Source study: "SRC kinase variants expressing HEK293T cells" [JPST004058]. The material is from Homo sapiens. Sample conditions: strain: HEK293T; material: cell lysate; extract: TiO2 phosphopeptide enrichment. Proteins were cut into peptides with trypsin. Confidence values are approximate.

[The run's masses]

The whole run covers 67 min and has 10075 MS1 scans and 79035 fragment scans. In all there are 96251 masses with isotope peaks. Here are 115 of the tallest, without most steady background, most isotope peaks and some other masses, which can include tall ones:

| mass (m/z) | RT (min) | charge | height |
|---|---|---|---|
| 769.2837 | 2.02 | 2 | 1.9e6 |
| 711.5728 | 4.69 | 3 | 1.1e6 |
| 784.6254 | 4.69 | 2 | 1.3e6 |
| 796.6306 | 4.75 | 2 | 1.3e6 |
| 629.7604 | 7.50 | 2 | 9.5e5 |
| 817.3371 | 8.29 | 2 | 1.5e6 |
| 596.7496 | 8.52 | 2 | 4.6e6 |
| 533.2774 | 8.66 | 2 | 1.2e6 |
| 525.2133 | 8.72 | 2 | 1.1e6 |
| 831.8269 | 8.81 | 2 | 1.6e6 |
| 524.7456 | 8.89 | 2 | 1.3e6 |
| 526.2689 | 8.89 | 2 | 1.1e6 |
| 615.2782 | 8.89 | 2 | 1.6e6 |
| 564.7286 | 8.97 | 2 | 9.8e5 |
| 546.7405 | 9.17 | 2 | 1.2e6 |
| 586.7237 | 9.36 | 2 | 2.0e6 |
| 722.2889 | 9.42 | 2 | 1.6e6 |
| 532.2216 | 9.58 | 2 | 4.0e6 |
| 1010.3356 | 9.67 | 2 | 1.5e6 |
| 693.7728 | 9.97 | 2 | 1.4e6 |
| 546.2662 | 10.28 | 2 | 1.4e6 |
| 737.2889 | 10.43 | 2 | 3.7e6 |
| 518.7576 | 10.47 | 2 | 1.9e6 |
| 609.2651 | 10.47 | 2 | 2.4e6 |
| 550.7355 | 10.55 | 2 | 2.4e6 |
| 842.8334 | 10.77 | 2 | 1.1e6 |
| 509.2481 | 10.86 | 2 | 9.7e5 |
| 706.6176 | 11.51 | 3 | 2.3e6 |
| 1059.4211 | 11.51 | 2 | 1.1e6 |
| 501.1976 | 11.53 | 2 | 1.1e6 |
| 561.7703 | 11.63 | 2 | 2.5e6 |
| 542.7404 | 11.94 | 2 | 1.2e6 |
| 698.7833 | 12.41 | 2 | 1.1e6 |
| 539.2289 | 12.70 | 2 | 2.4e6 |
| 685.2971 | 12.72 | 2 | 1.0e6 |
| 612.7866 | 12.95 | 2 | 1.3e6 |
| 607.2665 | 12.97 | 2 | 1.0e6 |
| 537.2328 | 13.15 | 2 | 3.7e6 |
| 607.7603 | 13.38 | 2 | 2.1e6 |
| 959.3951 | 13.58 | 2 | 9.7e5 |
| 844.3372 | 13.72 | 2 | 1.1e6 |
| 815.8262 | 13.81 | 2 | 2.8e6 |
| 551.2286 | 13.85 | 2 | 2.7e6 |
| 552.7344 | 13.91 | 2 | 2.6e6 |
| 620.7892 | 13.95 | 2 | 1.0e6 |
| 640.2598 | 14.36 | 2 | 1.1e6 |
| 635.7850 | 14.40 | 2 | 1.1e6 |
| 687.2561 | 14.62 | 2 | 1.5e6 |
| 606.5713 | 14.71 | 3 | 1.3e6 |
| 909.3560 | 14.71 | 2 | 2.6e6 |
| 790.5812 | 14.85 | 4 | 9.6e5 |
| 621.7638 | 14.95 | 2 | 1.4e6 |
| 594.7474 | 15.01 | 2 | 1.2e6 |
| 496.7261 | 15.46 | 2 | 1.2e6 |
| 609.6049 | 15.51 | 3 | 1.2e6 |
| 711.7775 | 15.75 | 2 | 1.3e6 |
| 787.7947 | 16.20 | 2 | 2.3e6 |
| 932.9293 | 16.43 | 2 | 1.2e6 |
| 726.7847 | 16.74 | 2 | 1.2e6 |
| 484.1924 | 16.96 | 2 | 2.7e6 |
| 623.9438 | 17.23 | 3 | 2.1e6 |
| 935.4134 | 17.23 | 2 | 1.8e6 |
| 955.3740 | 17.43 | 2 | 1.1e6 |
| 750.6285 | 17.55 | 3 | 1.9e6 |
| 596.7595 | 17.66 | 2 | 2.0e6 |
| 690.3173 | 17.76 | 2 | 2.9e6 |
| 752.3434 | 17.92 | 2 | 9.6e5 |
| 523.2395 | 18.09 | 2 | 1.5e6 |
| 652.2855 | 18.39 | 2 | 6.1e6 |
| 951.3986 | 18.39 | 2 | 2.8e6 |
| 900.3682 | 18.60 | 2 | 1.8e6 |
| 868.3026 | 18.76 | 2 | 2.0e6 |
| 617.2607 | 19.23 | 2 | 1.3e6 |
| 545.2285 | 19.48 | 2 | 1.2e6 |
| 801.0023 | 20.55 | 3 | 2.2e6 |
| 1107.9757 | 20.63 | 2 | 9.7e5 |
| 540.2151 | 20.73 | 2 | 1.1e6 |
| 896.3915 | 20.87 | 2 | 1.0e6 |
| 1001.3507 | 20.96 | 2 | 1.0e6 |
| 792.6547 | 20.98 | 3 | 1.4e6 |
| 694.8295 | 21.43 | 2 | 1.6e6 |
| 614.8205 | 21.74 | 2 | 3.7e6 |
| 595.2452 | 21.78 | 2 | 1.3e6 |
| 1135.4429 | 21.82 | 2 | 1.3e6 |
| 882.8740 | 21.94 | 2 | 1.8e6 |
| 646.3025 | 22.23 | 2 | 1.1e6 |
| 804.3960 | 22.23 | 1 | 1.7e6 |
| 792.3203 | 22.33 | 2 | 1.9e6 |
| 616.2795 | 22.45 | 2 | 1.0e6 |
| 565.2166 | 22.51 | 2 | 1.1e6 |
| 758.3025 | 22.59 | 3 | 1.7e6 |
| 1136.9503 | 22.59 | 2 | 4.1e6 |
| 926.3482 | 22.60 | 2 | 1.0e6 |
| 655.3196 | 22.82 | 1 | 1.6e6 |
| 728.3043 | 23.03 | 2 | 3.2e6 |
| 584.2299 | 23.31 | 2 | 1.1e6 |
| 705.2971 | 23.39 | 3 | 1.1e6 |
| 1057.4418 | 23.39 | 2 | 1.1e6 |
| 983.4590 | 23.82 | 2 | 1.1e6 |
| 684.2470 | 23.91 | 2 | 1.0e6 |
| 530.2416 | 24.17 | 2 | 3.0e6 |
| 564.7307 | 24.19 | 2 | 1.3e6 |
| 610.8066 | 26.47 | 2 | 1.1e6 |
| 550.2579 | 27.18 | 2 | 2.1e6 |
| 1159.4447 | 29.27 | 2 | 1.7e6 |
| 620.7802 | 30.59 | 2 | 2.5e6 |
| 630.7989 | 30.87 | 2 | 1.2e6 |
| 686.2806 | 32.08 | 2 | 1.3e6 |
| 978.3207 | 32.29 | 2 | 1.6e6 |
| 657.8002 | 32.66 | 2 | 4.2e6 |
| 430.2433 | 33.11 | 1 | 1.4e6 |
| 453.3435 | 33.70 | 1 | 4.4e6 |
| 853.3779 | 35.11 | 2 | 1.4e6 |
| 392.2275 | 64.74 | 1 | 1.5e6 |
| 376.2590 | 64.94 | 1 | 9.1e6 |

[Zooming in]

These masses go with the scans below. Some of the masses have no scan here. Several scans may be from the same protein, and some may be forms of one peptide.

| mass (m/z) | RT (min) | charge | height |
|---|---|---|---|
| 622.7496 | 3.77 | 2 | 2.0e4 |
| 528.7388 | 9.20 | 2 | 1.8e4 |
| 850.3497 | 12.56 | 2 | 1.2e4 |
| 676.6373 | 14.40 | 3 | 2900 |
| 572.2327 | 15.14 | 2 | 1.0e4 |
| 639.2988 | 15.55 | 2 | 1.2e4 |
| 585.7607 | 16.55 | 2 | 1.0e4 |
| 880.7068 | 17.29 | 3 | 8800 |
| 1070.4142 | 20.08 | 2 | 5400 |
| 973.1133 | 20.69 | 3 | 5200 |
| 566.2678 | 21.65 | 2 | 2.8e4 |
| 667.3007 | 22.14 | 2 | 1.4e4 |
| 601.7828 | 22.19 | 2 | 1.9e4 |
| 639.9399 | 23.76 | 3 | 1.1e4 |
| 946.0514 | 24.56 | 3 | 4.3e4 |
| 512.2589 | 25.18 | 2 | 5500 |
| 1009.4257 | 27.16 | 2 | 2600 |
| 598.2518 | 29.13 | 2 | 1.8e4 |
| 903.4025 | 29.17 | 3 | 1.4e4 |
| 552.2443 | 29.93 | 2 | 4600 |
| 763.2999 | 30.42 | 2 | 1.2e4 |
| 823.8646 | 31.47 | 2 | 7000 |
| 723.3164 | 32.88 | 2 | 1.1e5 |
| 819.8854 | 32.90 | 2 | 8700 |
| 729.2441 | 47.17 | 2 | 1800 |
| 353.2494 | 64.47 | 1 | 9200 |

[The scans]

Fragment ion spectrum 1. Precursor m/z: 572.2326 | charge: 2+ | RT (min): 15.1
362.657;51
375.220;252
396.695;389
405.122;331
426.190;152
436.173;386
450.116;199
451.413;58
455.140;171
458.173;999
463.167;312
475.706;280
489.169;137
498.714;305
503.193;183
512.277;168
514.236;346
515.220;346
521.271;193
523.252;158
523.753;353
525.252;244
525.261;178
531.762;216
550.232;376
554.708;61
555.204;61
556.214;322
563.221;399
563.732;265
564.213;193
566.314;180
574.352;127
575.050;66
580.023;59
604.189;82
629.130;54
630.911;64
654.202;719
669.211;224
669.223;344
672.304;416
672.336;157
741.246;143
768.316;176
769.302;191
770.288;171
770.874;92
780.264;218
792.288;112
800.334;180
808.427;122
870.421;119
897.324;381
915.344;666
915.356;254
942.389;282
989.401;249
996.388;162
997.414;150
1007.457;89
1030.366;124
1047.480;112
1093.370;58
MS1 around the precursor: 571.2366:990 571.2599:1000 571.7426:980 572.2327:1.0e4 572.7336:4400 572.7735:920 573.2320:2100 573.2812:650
Annotated peaks:
- 375.220: y3+
- 426.190: C(cam)HK internal
- 458.173: y6++
- 512.277: y4+
- 525.252: C(cam)HKV internal
- 563.221: parent-H2O++
- 654.202: LY(ph)C(cam)H internal
- 669.211: Y(ph)C(cam)HK internal
- 672.304: y5+
- 897.324: b6+
- 915.344: y6+
- 996.388: b7+
Peptide: DLY(ph)C(cam)HKVE
Reliability: 99%
Could also be: none found

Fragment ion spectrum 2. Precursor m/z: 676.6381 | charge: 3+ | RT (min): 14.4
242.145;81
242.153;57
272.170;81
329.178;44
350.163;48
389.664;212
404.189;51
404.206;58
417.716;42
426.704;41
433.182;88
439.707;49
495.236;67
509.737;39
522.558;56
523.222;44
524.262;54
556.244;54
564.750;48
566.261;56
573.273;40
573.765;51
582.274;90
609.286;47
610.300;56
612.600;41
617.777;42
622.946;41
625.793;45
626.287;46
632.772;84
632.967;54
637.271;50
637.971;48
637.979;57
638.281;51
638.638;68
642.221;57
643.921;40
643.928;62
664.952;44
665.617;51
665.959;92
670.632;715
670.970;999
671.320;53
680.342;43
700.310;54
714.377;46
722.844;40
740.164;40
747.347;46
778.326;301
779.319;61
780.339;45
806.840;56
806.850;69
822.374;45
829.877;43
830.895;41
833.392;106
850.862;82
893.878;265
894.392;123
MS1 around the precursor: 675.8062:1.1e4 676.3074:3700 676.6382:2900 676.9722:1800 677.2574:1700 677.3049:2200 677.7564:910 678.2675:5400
Annotated peaks:
- 242.153: b2+
- 272.170: y2+
- 329.178: b3+
- 389.664: y6++
- 433.182: y7++
- 509.737: b10-NH3++
- 573.273: b11-H2O++
- 573.765: b11-NH3++
- 582.274: b11++
- 625.793: b12++
- 632.772: y11++
- 670.632: parent-H2O+++
- 670.970: parent-NH3+++
- 680.342: y6-H3PO4+
- 747.347: b7-NH3+
- 778.326: y6+
- 806.850: y14++
- 829.877: b16-H3PO4++
- 833.392: b8-H2O+
- 893.878: y16++
Peptide: QLSSPNHSPSQSPNQS(ph)PR
Reliability: 90%
Could also be: none found

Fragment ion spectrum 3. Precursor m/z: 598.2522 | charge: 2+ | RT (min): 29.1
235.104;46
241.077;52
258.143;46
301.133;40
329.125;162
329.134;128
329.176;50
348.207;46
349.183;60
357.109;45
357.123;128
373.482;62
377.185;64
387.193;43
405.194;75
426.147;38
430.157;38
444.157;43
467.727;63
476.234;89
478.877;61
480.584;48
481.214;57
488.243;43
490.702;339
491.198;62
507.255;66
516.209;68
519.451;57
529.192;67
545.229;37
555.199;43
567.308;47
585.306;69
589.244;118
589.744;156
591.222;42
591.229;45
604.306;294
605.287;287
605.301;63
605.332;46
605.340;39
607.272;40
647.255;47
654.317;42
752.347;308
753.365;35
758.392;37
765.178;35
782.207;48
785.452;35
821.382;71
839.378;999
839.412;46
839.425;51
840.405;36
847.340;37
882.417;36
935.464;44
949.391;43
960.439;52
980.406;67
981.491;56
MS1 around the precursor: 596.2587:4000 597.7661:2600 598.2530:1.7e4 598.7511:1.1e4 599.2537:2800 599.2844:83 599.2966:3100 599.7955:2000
Annotated peaks:
- 258.143: y2-H2O+
- 329.125: a2+
- 357.123: b2+
- 387.193: y3-H2O+
- 405.194: y3+
- 426.147: b3-H2O+
- 444.157: b3+
- 467.727: y8-H2O++
- 476.234: y4+
- 589.244: parent-H2O++
- 589.744: parent-NH3++
- 591.222: b4+
- 605.287: y5+
- 752.347: y6+
- 821.382: y7-H2O+
- 839.378: y7+
Peptide: Y(ph)LSFEAEEK
Reliability: 99%
Could also be: none found

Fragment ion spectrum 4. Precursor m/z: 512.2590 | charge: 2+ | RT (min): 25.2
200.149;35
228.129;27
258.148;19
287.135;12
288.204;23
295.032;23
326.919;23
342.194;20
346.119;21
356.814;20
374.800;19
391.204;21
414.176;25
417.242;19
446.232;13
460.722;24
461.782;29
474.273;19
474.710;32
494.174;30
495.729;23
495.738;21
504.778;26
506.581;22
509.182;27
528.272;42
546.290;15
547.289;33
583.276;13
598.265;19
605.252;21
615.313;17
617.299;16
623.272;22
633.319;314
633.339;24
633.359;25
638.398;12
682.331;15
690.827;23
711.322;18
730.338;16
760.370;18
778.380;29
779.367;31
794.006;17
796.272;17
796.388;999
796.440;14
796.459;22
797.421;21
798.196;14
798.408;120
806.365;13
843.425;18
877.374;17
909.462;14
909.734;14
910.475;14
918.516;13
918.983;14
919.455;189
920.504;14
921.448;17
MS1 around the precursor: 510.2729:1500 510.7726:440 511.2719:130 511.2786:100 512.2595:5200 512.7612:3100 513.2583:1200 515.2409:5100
Annotated peaks:
- 288.204: y2+
- 391.204: b3+
- 417.242: y3+
- 446.232: y7-H2O++
- 528.272: y4-H2O+
- 546.290: y4+
- 615.313: y5-H2O+
- 633.319: y5+
- 778.380: y6-H2O+
- 779.367: y6-NH3+
- 796.388: y6+
- 909.462: y7+
Peptide: NIYSEELR
Reliability: 99%
Could also be: none found

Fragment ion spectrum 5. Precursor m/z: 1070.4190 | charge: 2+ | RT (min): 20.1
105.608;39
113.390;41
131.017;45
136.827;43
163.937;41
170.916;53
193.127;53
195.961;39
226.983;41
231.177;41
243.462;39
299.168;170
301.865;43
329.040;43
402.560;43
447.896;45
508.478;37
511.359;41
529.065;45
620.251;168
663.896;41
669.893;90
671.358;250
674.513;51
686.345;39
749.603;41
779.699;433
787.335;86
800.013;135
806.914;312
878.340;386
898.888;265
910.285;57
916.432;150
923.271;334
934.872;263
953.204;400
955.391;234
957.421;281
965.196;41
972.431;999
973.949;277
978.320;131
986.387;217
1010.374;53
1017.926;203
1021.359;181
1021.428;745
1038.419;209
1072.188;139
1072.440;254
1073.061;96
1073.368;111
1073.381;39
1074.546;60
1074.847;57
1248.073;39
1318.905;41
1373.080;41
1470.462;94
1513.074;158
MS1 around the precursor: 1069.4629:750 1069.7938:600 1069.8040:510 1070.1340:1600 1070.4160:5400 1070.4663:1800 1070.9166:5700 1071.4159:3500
Annotated peaks:
- 299.168: b3+
- 620.251: y5+
- 671.358: b6+
- 878.340: y7+
- 1021.428: parent-H3PO4++
Peptide: VQAMQIS(ph)S(ph)EKEEDDNEK
Reliability: 90%
Could also be: none found

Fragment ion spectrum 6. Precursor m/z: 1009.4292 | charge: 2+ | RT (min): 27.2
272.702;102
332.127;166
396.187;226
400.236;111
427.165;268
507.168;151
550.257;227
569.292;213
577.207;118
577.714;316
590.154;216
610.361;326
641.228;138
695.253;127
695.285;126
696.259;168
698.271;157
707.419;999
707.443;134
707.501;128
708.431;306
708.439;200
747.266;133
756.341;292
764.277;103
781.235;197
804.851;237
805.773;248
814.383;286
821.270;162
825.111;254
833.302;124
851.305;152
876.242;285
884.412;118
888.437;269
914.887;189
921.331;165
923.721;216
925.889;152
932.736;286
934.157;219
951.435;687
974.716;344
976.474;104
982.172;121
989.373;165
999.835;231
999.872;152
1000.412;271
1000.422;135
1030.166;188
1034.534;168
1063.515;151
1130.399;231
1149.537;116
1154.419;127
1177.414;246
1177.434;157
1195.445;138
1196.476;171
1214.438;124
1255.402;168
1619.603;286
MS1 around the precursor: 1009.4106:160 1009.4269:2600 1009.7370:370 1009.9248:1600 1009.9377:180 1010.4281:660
Annotated peaks:
- 400.236: y3+
- 507.168: b4+
- 610.361: y5+
- 695.253: b6+
- 707.419: y6+
- 756.341: y14++
- 764.277: b7-H2O+
- 804.851: y15-H2O++
- 851.305: b8-H2O+
- 888.437: y7+
- 1000.422: parent-H2O++
- 1130.399: b11+
- 1149.537: y10+
Peptide: EDFDSTSSSSST(ph)PPLQPR
Reliability: 70%
Could also be: EDFDSTSSSSS(ph)TPPLQPR 10%; EDFDSTSSSS(ph)STPPLQPR 5%; EDFDSTSSS(ph)SSTPPLQPR 5%
Same sequence; the site is what is uncertain.

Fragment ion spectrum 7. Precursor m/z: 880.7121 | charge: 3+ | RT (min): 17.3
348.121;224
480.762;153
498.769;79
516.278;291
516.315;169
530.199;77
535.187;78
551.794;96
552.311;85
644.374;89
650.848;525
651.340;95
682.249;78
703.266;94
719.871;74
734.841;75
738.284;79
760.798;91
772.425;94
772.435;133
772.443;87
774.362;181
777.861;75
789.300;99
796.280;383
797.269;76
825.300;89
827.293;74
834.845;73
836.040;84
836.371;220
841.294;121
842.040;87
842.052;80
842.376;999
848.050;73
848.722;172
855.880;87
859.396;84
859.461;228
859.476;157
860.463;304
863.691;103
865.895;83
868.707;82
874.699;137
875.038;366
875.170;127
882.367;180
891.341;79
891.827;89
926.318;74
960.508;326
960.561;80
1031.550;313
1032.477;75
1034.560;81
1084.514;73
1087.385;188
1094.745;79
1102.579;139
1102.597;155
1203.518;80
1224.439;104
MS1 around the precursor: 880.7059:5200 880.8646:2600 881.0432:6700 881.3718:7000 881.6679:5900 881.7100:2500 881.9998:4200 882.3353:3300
Annotated peaks:
- 348.121: b3+
- 480.762: y8++
- 516.278: y9++
- 516.315: y4+
- 551.794: y10++
- 644.374: y5+
- 650.848: y12++
- 772.435: y6+
- 777.861: y14++
- 825.300: b8+
- 848.050: parent-H3PO4+++
- 855.880: y16-H2O++
- 859.461: y7+
- 874.699: parent-H2O+++
- 875.038: parent-NH3+++
- 960.508: y8+
- 1031.550: y9+
- 1102.579: y10+
Peptide: M(ox)AEESSSSSSSSS(ph)PTAATSQQQQLK
Reliability: 40%
Could also be: M(ox)AEESSSSSSSS(ph)SPTAATSQQQQLK 15%; M(ox)AEESSSSSSS(ph)SSPTAATSQQQQLK 5%; M(ox)AEESSSSSS(ph)SSSPTAATSQQQQLK 5%
Same sequence; the site is what is uncertain.

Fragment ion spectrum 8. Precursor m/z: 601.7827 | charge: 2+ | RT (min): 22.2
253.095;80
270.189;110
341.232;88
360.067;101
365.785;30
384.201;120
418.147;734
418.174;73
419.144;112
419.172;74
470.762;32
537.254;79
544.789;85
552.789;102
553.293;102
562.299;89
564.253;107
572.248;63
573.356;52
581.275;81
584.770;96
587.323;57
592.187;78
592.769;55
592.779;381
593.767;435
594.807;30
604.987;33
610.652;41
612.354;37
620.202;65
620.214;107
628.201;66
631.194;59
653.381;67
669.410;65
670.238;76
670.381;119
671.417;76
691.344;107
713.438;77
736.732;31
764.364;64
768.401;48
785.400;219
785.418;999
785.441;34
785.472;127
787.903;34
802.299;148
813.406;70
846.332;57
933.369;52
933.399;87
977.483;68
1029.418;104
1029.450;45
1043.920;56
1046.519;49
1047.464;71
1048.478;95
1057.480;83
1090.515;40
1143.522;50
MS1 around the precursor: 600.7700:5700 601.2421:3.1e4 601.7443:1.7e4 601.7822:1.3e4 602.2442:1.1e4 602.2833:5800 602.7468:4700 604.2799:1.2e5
Annotated peaks:
- 270.189: b2+
- 341.232: b3+
- 384.201: b7-H2O++
- 418.147: y2+
- 552.789: parent-H3PO4++
- 553.293: parent-H3PO4++ 13C
- 592.779: parent-H2O++
- 620.202: y4+
- 670.381: b6+
- 768.401: b7-NH3+
- 785.418: b7+
- 933.369: y7+
- 1029.418: y8-NH3+
Peptide: RLAELSDY(ph)R
Reliability: 98%
Could also be: none found

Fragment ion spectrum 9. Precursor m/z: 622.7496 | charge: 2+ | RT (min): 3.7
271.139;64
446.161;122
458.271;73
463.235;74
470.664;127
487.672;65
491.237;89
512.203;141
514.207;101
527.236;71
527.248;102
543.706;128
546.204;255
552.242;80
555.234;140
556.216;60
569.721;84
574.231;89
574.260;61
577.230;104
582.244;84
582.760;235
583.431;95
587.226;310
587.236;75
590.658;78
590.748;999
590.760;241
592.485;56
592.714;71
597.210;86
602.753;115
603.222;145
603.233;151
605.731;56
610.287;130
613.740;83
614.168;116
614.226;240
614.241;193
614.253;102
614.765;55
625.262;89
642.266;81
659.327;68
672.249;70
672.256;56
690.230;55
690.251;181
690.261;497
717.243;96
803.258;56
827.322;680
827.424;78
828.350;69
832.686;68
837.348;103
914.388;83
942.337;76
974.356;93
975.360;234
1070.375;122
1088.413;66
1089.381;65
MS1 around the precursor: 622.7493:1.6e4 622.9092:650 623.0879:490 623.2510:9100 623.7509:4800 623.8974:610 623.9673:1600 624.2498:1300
Annotated peaks:
- 271.139: b3+
- 491.237: b5-CH4SO+
- 527.236: a5+
- 546.204: y3+
- 555.234: b5+
- 587.226: y9++
- 590.748: parent-CH4SO++
- 603.233: y4+
- 613.740: parent-H2O++
- 614.241: parent-NH3++
- 642.266: b6+
- 672.249: y5-H2O+
- 690.261: y5+
- 827.322: y6+
- 974.356: y7+
- 1070.375: b9+
Peptide: AAQM(ox)HSGY(ph)QR
Reliability: 99%
Could also be: none found

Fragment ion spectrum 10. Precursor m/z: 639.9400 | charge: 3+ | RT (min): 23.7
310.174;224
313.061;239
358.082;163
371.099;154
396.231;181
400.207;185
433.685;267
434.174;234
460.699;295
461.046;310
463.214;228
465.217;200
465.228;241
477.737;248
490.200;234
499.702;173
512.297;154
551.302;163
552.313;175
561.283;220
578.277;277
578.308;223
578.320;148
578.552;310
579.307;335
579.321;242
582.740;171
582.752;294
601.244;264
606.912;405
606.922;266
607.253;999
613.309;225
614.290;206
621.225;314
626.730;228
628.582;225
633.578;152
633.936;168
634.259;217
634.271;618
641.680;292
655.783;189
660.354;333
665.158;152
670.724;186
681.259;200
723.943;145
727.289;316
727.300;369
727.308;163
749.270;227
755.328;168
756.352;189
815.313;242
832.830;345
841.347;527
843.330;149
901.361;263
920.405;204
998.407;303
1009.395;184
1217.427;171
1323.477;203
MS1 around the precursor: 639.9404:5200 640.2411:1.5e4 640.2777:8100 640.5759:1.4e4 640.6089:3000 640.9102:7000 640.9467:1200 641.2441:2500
Annotated peaks:
- 433.685: y6-H2O++
- 434.174: y6-NH3++
- 460.699: b7++
- 465.217: b4+
- 499.702: y7++
- 512.297: y4+
- 561.283: b5-NH3+
- 578.308: b5+
- 606.922: y13+++
- 621.225: y8++
- 633.936: parent-H2O+++
- 634.259: parent-NH3+++
- 660.354: b6-NH3+
- 727.300: y10++
- 755.328: y5+
- 832.830: y12-NH3++
- 841.347: y12++
- 901.361: y13-NH3++
- 920.405: b7+
- 998.407: y7+
- 1323.477: y9-NH3+
Peptide: VHNNIVY(ph)NEY(ph)ISHR
Reliability: 99%
Could also be: none found

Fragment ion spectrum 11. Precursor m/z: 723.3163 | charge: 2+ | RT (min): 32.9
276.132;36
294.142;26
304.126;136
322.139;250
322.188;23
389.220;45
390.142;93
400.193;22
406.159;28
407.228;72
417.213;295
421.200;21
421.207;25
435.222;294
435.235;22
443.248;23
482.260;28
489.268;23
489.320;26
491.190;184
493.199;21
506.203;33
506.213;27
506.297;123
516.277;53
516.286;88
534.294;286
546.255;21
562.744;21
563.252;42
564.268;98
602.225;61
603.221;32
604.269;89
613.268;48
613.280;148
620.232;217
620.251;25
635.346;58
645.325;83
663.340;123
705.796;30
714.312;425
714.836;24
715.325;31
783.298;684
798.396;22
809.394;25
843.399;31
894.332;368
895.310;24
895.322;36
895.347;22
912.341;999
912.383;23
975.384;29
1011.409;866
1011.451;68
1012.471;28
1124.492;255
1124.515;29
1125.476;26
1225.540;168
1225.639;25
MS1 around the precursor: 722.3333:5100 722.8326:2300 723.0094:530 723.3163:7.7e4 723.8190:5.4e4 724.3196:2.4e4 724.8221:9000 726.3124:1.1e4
Annotated peaks:
- 294.142: a3+
- 304.126: b3-H2O+
- 322.139: b3+
- 390.142: y2+
- 407.228: a4+
- 417.213: b4-H2O+
- 435.222: b4+
- 443.248: TLVE internal
- 491.190: y3+
- 506.203: y7++
- 506.297: a5+
- 516.286: b5-H2O+
- 534.294: b5+
- 562.744: y8++
- 602.225: y4-H2O+
- 604.269: y9-H2O++
- 613.268: y9++
- 620.232: y4+
- 645.325: b6-H2O+
- 663.340: b6+
- 714.312: parent-H2O++
- 783.298: y5+
- 894.332: y6-H2O+
- 895.310: y6-NH3+
- 912.341: y6+
- 1011.409: y7+
- 1124.492: y8+
- 1225.540: y9+
Peptide: GYTLVEYETY(ph)K
Reliability: 99%
Could also be: none found

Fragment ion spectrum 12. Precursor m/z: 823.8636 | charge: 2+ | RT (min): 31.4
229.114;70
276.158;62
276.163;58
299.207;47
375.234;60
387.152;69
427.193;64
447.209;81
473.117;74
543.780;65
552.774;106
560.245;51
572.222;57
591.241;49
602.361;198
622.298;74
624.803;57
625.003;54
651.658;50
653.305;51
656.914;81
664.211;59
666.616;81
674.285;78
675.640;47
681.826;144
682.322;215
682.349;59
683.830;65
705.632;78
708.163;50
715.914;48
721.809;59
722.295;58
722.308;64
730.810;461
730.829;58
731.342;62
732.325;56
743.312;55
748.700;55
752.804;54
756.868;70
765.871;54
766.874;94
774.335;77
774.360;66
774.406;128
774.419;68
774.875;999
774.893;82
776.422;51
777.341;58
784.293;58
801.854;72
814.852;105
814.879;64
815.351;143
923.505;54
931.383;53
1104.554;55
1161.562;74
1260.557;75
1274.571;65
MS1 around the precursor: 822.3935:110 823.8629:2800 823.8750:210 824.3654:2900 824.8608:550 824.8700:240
Annotated peaks:
- 276.163: y2+
- 375.234: y3+
- 427.193: b6-H2O+
- 552.774: y11-H3PO4++
- 602.361: y5+
- 624.803: y13-H3PO4++
- 653.305: y14-H3PO4++
- 681.826: y15-H3PO4++
- 682.322: y15-H3PO4++ 13C
- 721.809: y15-H2O++
- 722.295: y15-NH3++
- 722.308: y15-H2O++ 13C
- 730.810: y15++
- 774.406: y7+
- 774.875: parent-H3PO4++
- 814.852: parent-H2O++
- 815.351: parent-NH3++
- 1161.562: y12-H3PO4+
Peptide: SVGGSGGGS(ph)FGDNLVTR
Reliability: 95%
Could also be: none found

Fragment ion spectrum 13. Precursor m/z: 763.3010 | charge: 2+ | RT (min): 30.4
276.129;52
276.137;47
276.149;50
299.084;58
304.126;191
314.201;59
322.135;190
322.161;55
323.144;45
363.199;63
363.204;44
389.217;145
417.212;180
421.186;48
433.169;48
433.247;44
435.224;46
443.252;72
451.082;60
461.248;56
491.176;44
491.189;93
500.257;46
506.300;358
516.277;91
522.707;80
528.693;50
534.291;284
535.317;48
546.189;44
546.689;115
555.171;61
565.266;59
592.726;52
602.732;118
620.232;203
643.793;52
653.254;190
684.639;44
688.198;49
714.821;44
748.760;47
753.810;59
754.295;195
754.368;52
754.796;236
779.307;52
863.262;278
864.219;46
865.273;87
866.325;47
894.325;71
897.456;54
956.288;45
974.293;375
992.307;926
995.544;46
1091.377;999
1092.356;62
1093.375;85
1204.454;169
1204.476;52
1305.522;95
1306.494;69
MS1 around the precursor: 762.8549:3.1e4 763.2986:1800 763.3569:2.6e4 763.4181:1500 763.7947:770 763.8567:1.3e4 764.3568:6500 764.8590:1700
Against scan 11, this peptide measures about 79.97 Da heavier. The peaks in common include scan 11's b3+, b4+, b5+, y3+ and y4+. Shifted by that mass, divided by the ion's charge: scan 11's y5+ to 863.262, y6+ to 992.307, y7+ to 1091.377, y7++ to 546.189, y8+ to 1204.454.
Annotated peaks:
- 304.126: b3-H2O+
- 322.135: b3+
- 417.212: b4-H2O+
- 435.224: b4+
- 443.252: TLVE internal
- 491.189: y3+
- 506.300: a5+
- 516.277: b5-H2O+
- 534.291: b5+
- 546.189: y7++
- 602.732: y8++
- 620.232: y4+
- 653.254: y9++
- 754.295: parent-H2O++
- 754.796: parent-H2O++ 13C
- 863.262: y5+
- 974.293: y6-H2O+
- 992.307: y6+
- 1091.377: y7+
- 1204.454: y8+
Peptide: GYTLVEY(ph)ETY(ph)K
Reliability: 98%
Could also be: none found

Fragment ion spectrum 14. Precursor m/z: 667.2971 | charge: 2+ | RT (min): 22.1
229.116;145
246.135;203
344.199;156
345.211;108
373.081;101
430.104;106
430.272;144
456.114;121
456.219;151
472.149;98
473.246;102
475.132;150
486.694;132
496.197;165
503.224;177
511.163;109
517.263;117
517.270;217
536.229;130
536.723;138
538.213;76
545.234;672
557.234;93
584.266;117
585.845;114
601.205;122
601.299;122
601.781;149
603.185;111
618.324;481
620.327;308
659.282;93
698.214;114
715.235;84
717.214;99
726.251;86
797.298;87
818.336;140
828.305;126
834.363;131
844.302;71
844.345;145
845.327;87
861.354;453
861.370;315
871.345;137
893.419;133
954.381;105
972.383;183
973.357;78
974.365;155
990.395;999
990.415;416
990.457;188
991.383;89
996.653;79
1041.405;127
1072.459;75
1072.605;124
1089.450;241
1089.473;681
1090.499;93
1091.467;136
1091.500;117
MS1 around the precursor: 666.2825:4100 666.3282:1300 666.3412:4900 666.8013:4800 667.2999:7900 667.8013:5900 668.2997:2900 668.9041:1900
Annotated peaks:
- 344.199: b3+
- 472.149: VEY(ph) internal
- 473.246: b4+
- 486.694: y7-H2O++
- 517.270: y4+
- 536.229: y8-H2O++
- 536.723: y8-NH3++
- 545.234: y8++
- 601.299: y5-NH3+
- 601.781: y9++
- 618.324: y5+
- 861.354: y6+
- 972.383: y7-H2O+
- 973.357: y7-NH3+
- 990.395: y7+
- 1041.405: b8-H2O+
- 1089.450: y8+
Peptide: MLVEY(ph)TQNQK
Reliability: 99%
Could also be: none found

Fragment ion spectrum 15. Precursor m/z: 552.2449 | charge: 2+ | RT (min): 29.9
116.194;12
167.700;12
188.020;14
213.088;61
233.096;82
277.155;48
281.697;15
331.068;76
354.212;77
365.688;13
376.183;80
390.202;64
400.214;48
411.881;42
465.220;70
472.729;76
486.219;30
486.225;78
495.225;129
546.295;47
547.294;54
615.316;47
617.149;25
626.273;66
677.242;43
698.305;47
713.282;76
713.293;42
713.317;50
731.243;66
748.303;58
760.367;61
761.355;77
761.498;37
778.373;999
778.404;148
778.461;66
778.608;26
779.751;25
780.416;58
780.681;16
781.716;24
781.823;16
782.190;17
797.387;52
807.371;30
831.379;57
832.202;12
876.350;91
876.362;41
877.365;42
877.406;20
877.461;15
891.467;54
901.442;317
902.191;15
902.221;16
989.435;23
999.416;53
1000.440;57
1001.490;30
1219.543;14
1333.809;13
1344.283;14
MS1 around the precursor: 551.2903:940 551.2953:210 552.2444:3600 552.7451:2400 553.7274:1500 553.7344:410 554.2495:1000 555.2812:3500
Relative to scan 4, the neutral mass is about 79.97 Da heavier. Shared peaks include that scan's y4+. Shifted by that mass: scan 4's y5+ to 713.282, y6+ to 876.350, y7+ to 989.435.
Annotated peaks:
- 400.214: y3-NH3+
- 486.219: y7-H2O++
- 495.225: y7++
- 546.295: y4+
- 615.316: y5-H3PO4+
- 713.282: y5+
- 778.373: y6-H3PO4+
- 831.379: b7-H3PO4+
- 876.350: y6+
- 891.467: y7-H3PO4+
- 989.435: y7+
Peptide: NIYS(ph)EELR
Reliability: 99%
Could also be: none found

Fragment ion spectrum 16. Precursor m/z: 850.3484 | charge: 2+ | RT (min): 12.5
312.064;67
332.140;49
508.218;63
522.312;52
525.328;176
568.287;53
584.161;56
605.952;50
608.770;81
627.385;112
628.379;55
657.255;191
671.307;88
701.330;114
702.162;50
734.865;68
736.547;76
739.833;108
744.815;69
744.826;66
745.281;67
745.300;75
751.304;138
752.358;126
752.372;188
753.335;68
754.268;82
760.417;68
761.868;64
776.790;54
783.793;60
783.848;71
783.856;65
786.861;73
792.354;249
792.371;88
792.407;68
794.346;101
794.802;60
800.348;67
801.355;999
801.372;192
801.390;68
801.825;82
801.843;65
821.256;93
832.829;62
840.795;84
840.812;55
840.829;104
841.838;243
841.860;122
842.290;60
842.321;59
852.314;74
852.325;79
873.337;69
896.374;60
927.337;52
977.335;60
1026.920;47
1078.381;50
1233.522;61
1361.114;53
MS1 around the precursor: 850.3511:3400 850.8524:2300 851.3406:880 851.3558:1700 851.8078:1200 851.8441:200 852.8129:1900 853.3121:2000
Annotated peaks:
- 525.328: y4+
- 657.255: y10++
- 744.815: y13-H3PO4++
- 801.355: parent-H3PO4++
- 841.838: parent-NH3++
- 873.337: y6+
- 896.374: b9-H3PO4+
Peptide: LSGEHSESS(ph)T(ph)PRPR
Reliability: 35%
Could also be: LSGEHS(ph)ESST(ph)PRPR 20%; LSGEHSES(ph)ST(ph)PRPR 15%; LS(ph)GEHSESST(ph)PRPR 10%
Same sequence; the site is what is uncertain.

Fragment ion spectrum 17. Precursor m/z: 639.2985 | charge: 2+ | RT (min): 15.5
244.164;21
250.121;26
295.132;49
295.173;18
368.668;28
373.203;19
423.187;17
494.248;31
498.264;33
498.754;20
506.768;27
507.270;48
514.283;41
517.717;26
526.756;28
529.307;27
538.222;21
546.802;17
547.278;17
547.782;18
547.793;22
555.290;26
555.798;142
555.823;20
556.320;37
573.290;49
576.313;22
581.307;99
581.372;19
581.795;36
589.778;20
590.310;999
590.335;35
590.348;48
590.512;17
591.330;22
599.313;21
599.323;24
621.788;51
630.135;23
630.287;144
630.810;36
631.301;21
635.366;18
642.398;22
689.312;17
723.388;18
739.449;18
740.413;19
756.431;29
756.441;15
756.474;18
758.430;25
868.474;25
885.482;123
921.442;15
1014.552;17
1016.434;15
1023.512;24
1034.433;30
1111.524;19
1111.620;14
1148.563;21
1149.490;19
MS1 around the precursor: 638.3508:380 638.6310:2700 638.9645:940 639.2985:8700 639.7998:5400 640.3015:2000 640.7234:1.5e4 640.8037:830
Annotated peaks:
- 244.164: y2+
- 373.203: y3+
- 498.264: y8-H2O++
- 498.754: y8-NH3++
- 507.270: y8++
- 517.717: b8++
- 529.307: y4+
- 538.222: b5-H3PO4+
- 546.802: y9-H2O++
- 547.278: y9-NH3++
- 547.782: y9-NH3++ 13C
- 555.798: y9++
- 590.310: parent-H3PO4++
- 630.287: parent-H2O++
- 642.398: y5+
- 756.431: y6+
- 885.482: y7+
- 1016.434: b8-H2O+
- 1034.433: b8+
Peptide: S(ph)PQENLREPK
Reliability: 99%
Could also be: none found

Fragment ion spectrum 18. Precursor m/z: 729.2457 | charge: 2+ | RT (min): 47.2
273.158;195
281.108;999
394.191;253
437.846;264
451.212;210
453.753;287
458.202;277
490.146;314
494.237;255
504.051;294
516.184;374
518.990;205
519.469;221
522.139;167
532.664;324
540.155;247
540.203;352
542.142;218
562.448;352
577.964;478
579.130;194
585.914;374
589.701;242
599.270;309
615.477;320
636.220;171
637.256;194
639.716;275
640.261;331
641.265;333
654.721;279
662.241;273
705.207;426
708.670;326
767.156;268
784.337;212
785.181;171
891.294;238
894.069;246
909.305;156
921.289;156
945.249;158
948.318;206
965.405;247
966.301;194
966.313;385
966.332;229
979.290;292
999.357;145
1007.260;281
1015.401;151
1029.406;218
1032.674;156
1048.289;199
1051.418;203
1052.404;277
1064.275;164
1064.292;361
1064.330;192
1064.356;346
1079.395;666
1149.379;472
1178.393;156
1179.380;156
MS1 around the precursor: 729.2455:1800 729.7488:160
Annotated peaks:
- 281.108: y2+
- 394.191: y3+
- 451.212: y4+
- 966.313: b9-H3PO4+
- 1007.260: b8+
- 1064.292: b9+
- 1079.395: b10-H3PO4+
Peptide: ES(ph)DEDM(ox)GFGLFD
Reliability: 60%
Could also be: none found

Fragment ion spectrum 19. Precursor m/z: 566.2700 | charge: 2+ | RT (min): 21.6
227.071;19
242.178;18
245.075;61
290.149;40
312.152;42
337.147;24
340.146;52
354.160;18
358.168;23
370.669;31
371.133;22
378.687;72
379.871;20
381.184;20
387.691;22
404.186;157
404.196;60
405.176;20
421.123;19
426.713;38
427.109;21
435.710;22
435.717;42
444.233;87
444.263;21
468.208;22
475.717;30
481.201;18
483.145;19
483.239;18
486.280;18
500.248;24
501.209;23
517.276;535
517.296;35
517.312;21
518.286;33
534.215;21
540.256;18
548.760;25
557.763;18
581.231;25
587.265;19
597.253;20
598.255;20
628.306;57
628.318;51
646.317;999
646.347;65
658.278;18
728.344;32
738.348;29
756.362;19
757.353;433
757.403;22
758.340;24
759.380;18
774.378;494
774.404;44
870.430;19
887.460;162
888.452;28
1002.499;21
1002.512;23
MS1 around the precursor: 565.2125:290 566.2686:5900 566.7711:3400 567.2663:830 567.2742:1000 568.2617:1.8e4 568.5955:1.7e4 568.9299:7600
Annotated peaks:
- 245.075: b2+
- 290.149: y2+
- 340.146: b3-H2O+
- 358.168: b3+
- 378.687: y6-H2O++
- 387.691: y6++
- 404.186: y3+
- 435.717: y7-NH3++
- 444.233: y7++
- 468.208: b4-H2O+
- 500.248: y4-NH3+
- 517.276: y4+
- 557.763: parent-NH3++
- 597.253: b5-H2O+
- 628.306: y5-H2O+
- 646.317: y5+
- 728.344: b6+
- 756.362: y6-H2O+
- 757.353: y6-NH3+
- 774.378: y6+
- 870.430: y7-NH3+
- 887.460: y7+
- 1002.499: y8+
Peptide: EDLQELNDR
Reliability: 99%
Could also be: none found

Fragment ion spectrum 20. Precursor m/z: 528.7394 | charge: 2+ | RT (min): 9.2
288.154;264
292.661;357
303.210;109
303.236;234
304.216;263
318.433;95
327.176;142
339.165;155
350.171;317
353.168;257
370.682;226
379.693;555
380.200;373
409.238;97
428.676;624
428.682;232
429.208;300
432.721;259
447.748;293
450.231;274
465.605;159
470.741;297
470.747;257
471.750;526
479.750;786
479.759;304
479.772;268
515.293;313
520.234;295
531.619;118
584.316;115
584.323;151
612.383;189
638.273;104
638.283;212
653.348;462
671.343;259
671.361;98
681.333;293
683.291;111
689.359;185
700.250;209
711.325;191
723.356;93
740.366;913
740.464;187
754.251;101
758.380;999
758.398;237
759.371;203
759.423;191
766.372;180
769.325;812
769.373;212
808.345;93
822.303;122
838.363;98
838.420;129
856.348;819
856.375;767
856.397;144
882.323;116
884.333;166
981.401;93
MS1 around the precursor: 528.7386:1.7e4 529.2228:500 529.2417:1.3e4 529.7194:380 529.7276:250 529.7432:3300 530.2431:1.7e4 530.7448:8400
Annotated peaks:
- 288.154: b3+
- 292.661: y5-H3PO4++
- 303.210: y2+
- 379.693: y7-H3PO4++
- 428.682: y7++
- 479.750: parent-H3PO4++
- 515.293: y4+
- 520.234: parent-NH3++
- 584.316: y5-H3PO4+
- 671.343: y6-H3PO4+
- 754.251: b7+
- 758.380: y7-H3PO4+
- 769.325: y6+
- 856.348: y7+
Peptide: SLSSS(ph)PDKR
Reliability: 95%
Could also be: none found

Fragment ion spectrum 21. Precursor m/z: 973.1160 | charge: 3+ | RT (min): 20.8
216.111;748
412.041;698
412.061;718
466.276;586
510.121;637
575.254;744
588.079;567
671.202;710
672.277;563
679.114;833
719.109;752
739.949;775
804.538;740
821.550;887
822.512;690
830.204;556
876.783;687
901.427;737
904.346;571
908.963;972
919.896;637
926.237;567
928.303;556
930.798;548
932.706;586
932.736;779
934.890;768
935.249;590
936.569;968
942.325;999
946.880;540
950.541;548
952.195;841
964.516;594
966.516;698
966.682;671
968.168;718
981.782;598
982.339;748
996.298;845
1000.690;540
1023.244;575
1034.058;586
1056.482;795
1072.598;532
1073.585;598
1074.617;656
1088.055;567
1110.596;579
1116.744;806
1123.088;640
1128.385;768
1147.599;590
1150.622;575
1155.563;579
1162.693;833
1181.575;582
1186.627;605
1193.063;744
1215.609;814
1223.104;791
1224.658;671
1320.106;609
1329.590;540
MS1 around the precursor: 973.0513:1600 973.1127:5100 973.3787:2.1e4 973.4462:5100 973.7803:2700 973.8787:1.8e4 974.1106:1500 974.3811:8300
Annotated peaks: no ion series assigned
Peptide: unknown

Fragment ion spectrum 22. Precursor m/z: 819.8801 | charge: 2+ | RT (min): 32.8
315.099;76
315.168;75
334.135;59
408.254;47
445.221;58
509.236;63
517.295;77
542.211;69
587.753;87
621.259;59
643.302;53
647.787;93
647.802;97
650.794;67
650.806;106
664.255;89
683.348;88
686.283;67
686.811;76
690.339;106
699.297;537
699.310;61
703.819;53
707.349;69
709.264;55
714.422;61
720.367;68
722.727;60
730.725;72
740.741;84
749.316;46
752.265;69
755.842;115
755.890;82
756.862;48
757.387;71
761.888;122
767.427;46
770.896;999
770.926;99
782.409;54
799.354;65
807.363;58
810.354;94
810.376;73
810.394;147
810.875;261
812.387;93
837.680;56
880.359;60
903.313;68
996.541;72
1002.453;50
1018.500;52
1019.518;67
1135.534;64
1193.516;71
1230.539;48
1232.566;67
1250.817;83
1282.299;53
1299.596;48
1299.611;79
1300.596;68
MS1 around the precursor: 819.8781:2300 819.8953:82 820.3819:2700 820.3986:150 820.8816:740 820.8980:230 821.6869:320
Annotated peaks:
- 315.168: y3-H2O+
- 408.254: b4-H3PO4+
- 517.295: y5+
- 621.259: b5+
- 699.297: y13++
- 755.842: y14++
- 770.896: parent-H3PO4++
- 810.875: parent-H2O++
- 880.359: b8+
- 1018.500: y10+
- 1193.516: b11+
- 1299.611: y13-H3PO4+
Peptide: KLPS(ph)DSGDLEALEGK
Reliability: 80%
Could also be: KLPSDS(ph)GDLEALEGK 10%
Same sequence; the site is what is uncertain.

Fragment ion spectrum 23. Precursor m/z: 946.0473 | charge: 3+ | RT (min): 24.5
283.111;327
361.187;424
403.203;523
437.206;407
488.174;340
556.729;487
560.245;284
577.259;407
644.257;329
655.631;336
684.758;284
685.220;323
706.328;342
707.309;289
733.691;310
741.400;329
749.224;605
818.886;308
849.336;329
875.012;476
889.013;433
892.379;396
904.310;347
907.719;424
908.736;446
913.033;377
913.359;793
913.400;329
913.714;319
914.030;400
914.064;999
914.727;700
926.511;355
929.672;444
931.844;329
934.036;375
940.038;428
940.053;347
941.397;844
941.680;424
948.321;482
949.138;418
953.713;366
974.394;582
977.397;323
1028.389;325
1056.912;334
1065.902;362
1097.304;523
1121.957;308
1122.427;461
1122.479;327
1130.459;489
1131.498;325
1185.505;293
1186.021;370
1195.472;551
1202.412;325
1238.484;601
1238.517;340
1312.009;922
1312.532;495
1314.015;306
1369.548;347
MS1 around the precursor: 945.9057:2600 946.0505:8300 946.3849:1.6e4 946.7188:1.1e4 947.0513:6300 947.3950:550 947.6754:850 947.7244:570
Annotated peaks:
- 361.187: b3+
- 560.245: b5-NH3+
- 577.259: b5+
- 849.336: y15-NH3++
- 875.012: y23+++
- 892.379: b8+
- 913.033: y24+++
- 913.359: y16-H2O++
- 913.400: parent-H3PO4+++
- 940.038: parent-H2O+++
- 1028.389: y18-H2O++
- 1056.912: y19-H2O++
- 1065.902: y19++
- 1122.479: b10+
- 1130.459: y20++
- 1238.484: y22++
- 1312.009: y23++
Peptide: VNFSEEGETEEDDQDS(ph)SHSSVTTVK
Reliability: 25%
Could also be: VNFSEEGETEEDDQDSS(ph)HSSVTTVK 25%; VNFSEEGETEEDDQDSSHS(ph)SVTTVK 15%; VNFSEEGETEEDDQDSSHSS(ph)VTTVK 15%
Same sequence; the site is what is uncertain.

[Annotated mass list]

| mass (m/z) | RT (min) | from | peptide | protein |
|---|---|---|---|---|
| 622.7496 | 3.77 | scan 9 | AAQM(ox)HSGY(ph)QR | RBM14 |
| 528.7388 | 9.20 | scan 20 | SLSSS(ph)PDKR | PHF20 |
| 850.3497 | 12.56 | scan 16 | LSGEHSESS(ph)T(ph)PRPR (site uncertain) | POGZ |
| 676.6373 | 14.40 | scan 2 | QLSSPNHSPSQSPNQS(ph)PR | FMN2 |
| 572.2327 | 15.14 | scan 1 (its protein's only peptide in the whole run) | DLY(ph)C(cam)HKVE | CREM (or a close relative) (rests on one peptide) |
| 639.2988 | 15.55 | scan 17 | S(ph)PQENLREPK | PHF20 |
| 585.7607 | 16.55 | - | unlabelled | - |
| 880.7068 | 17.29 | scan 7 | M(ox)AEESSSSSSSSS(ph)PTAATSQQQQLK (only a guess) | CUL4B, if the peptide is right |
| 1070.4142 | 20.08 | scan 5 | VQAMQIS(ph)S(ph)EKEEDDNEK | CDV3 |
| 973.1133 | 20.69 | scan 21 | unlabelled | - |
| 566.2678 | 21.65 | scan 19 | EDLQELNDR | LMNA |
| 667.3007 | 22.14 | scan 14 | MLVEY(ph)TQNQK | RPRD1B |
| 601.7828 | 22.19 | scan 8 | RLAELSDY(ph)R | RBM14 |
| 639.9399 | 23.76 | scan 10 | VHNNIVY(ph)NEY(ph)ISHR | KIN |
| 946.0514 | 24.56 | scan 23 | VNFSEEGETEEDDQDS(ph)SHSSVTTVK (site uncertain) | TOR1AIP1 |
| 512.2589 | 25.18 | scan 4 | NIYSEELR | LMNA |
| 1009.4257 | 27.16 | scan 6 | EDFDSTSSSSST(ph)PPLQPR (site uncertain) | CUL4B |
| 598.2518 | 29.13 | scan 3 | Y(ph)LSFEAEEK | POGZ |
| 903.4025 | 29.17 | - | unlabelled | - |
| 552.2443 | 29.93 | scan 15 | NIYS(ph)EELR | LMNA |
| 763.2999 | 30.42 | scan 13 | GYTLVEY(ph)ETY(ph)K | RBM8A |
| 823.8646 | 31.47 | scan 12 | SVGGSGGGS(ph)FGDNLVTR | LMNA |
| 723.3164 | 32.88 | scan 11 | GYTLVEYETY(ph)K | RBM8A |
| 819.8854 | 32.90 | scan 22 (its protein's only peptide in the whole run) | KLPS(ph)DSGDLEALEGK (site uncertain) | NEMF (rests on one peptide) |
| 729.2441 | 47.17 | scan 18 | ES(ph)DEDM(ox)GFGLFD (uncertain) | RPLP0P6 (or a close relative), if the peptide is right |
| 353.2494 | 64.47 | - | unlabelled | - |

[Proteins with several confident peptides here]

- Scans 3 and 16: 2 peptides of Pogo transposable element with ZNF domain (POGZ, Q7Z3K3). These scans cover residues 1022-1030 and 1359-1372 of its 1410 residues.
- Scans 4, 12, 15 and 19: 3 peptides of Prelamin-A/C (LMNA, P02545). These scans cover residues 33-41, 209-216 and 628-644 of its 664 residues.
- Scans 8 and 9: 2 peptides of RNA-binding protein 14 (RBM14, Q96PK6). These scans cover residues 607-615 and 658-667 of its 669 residues.
- Scans 17 and 20: 2 peptides of PHD finger protein 20 (PHF20, Q9BVI0). These scans cover residues 155-163 and 248-257 of its 1012 residues.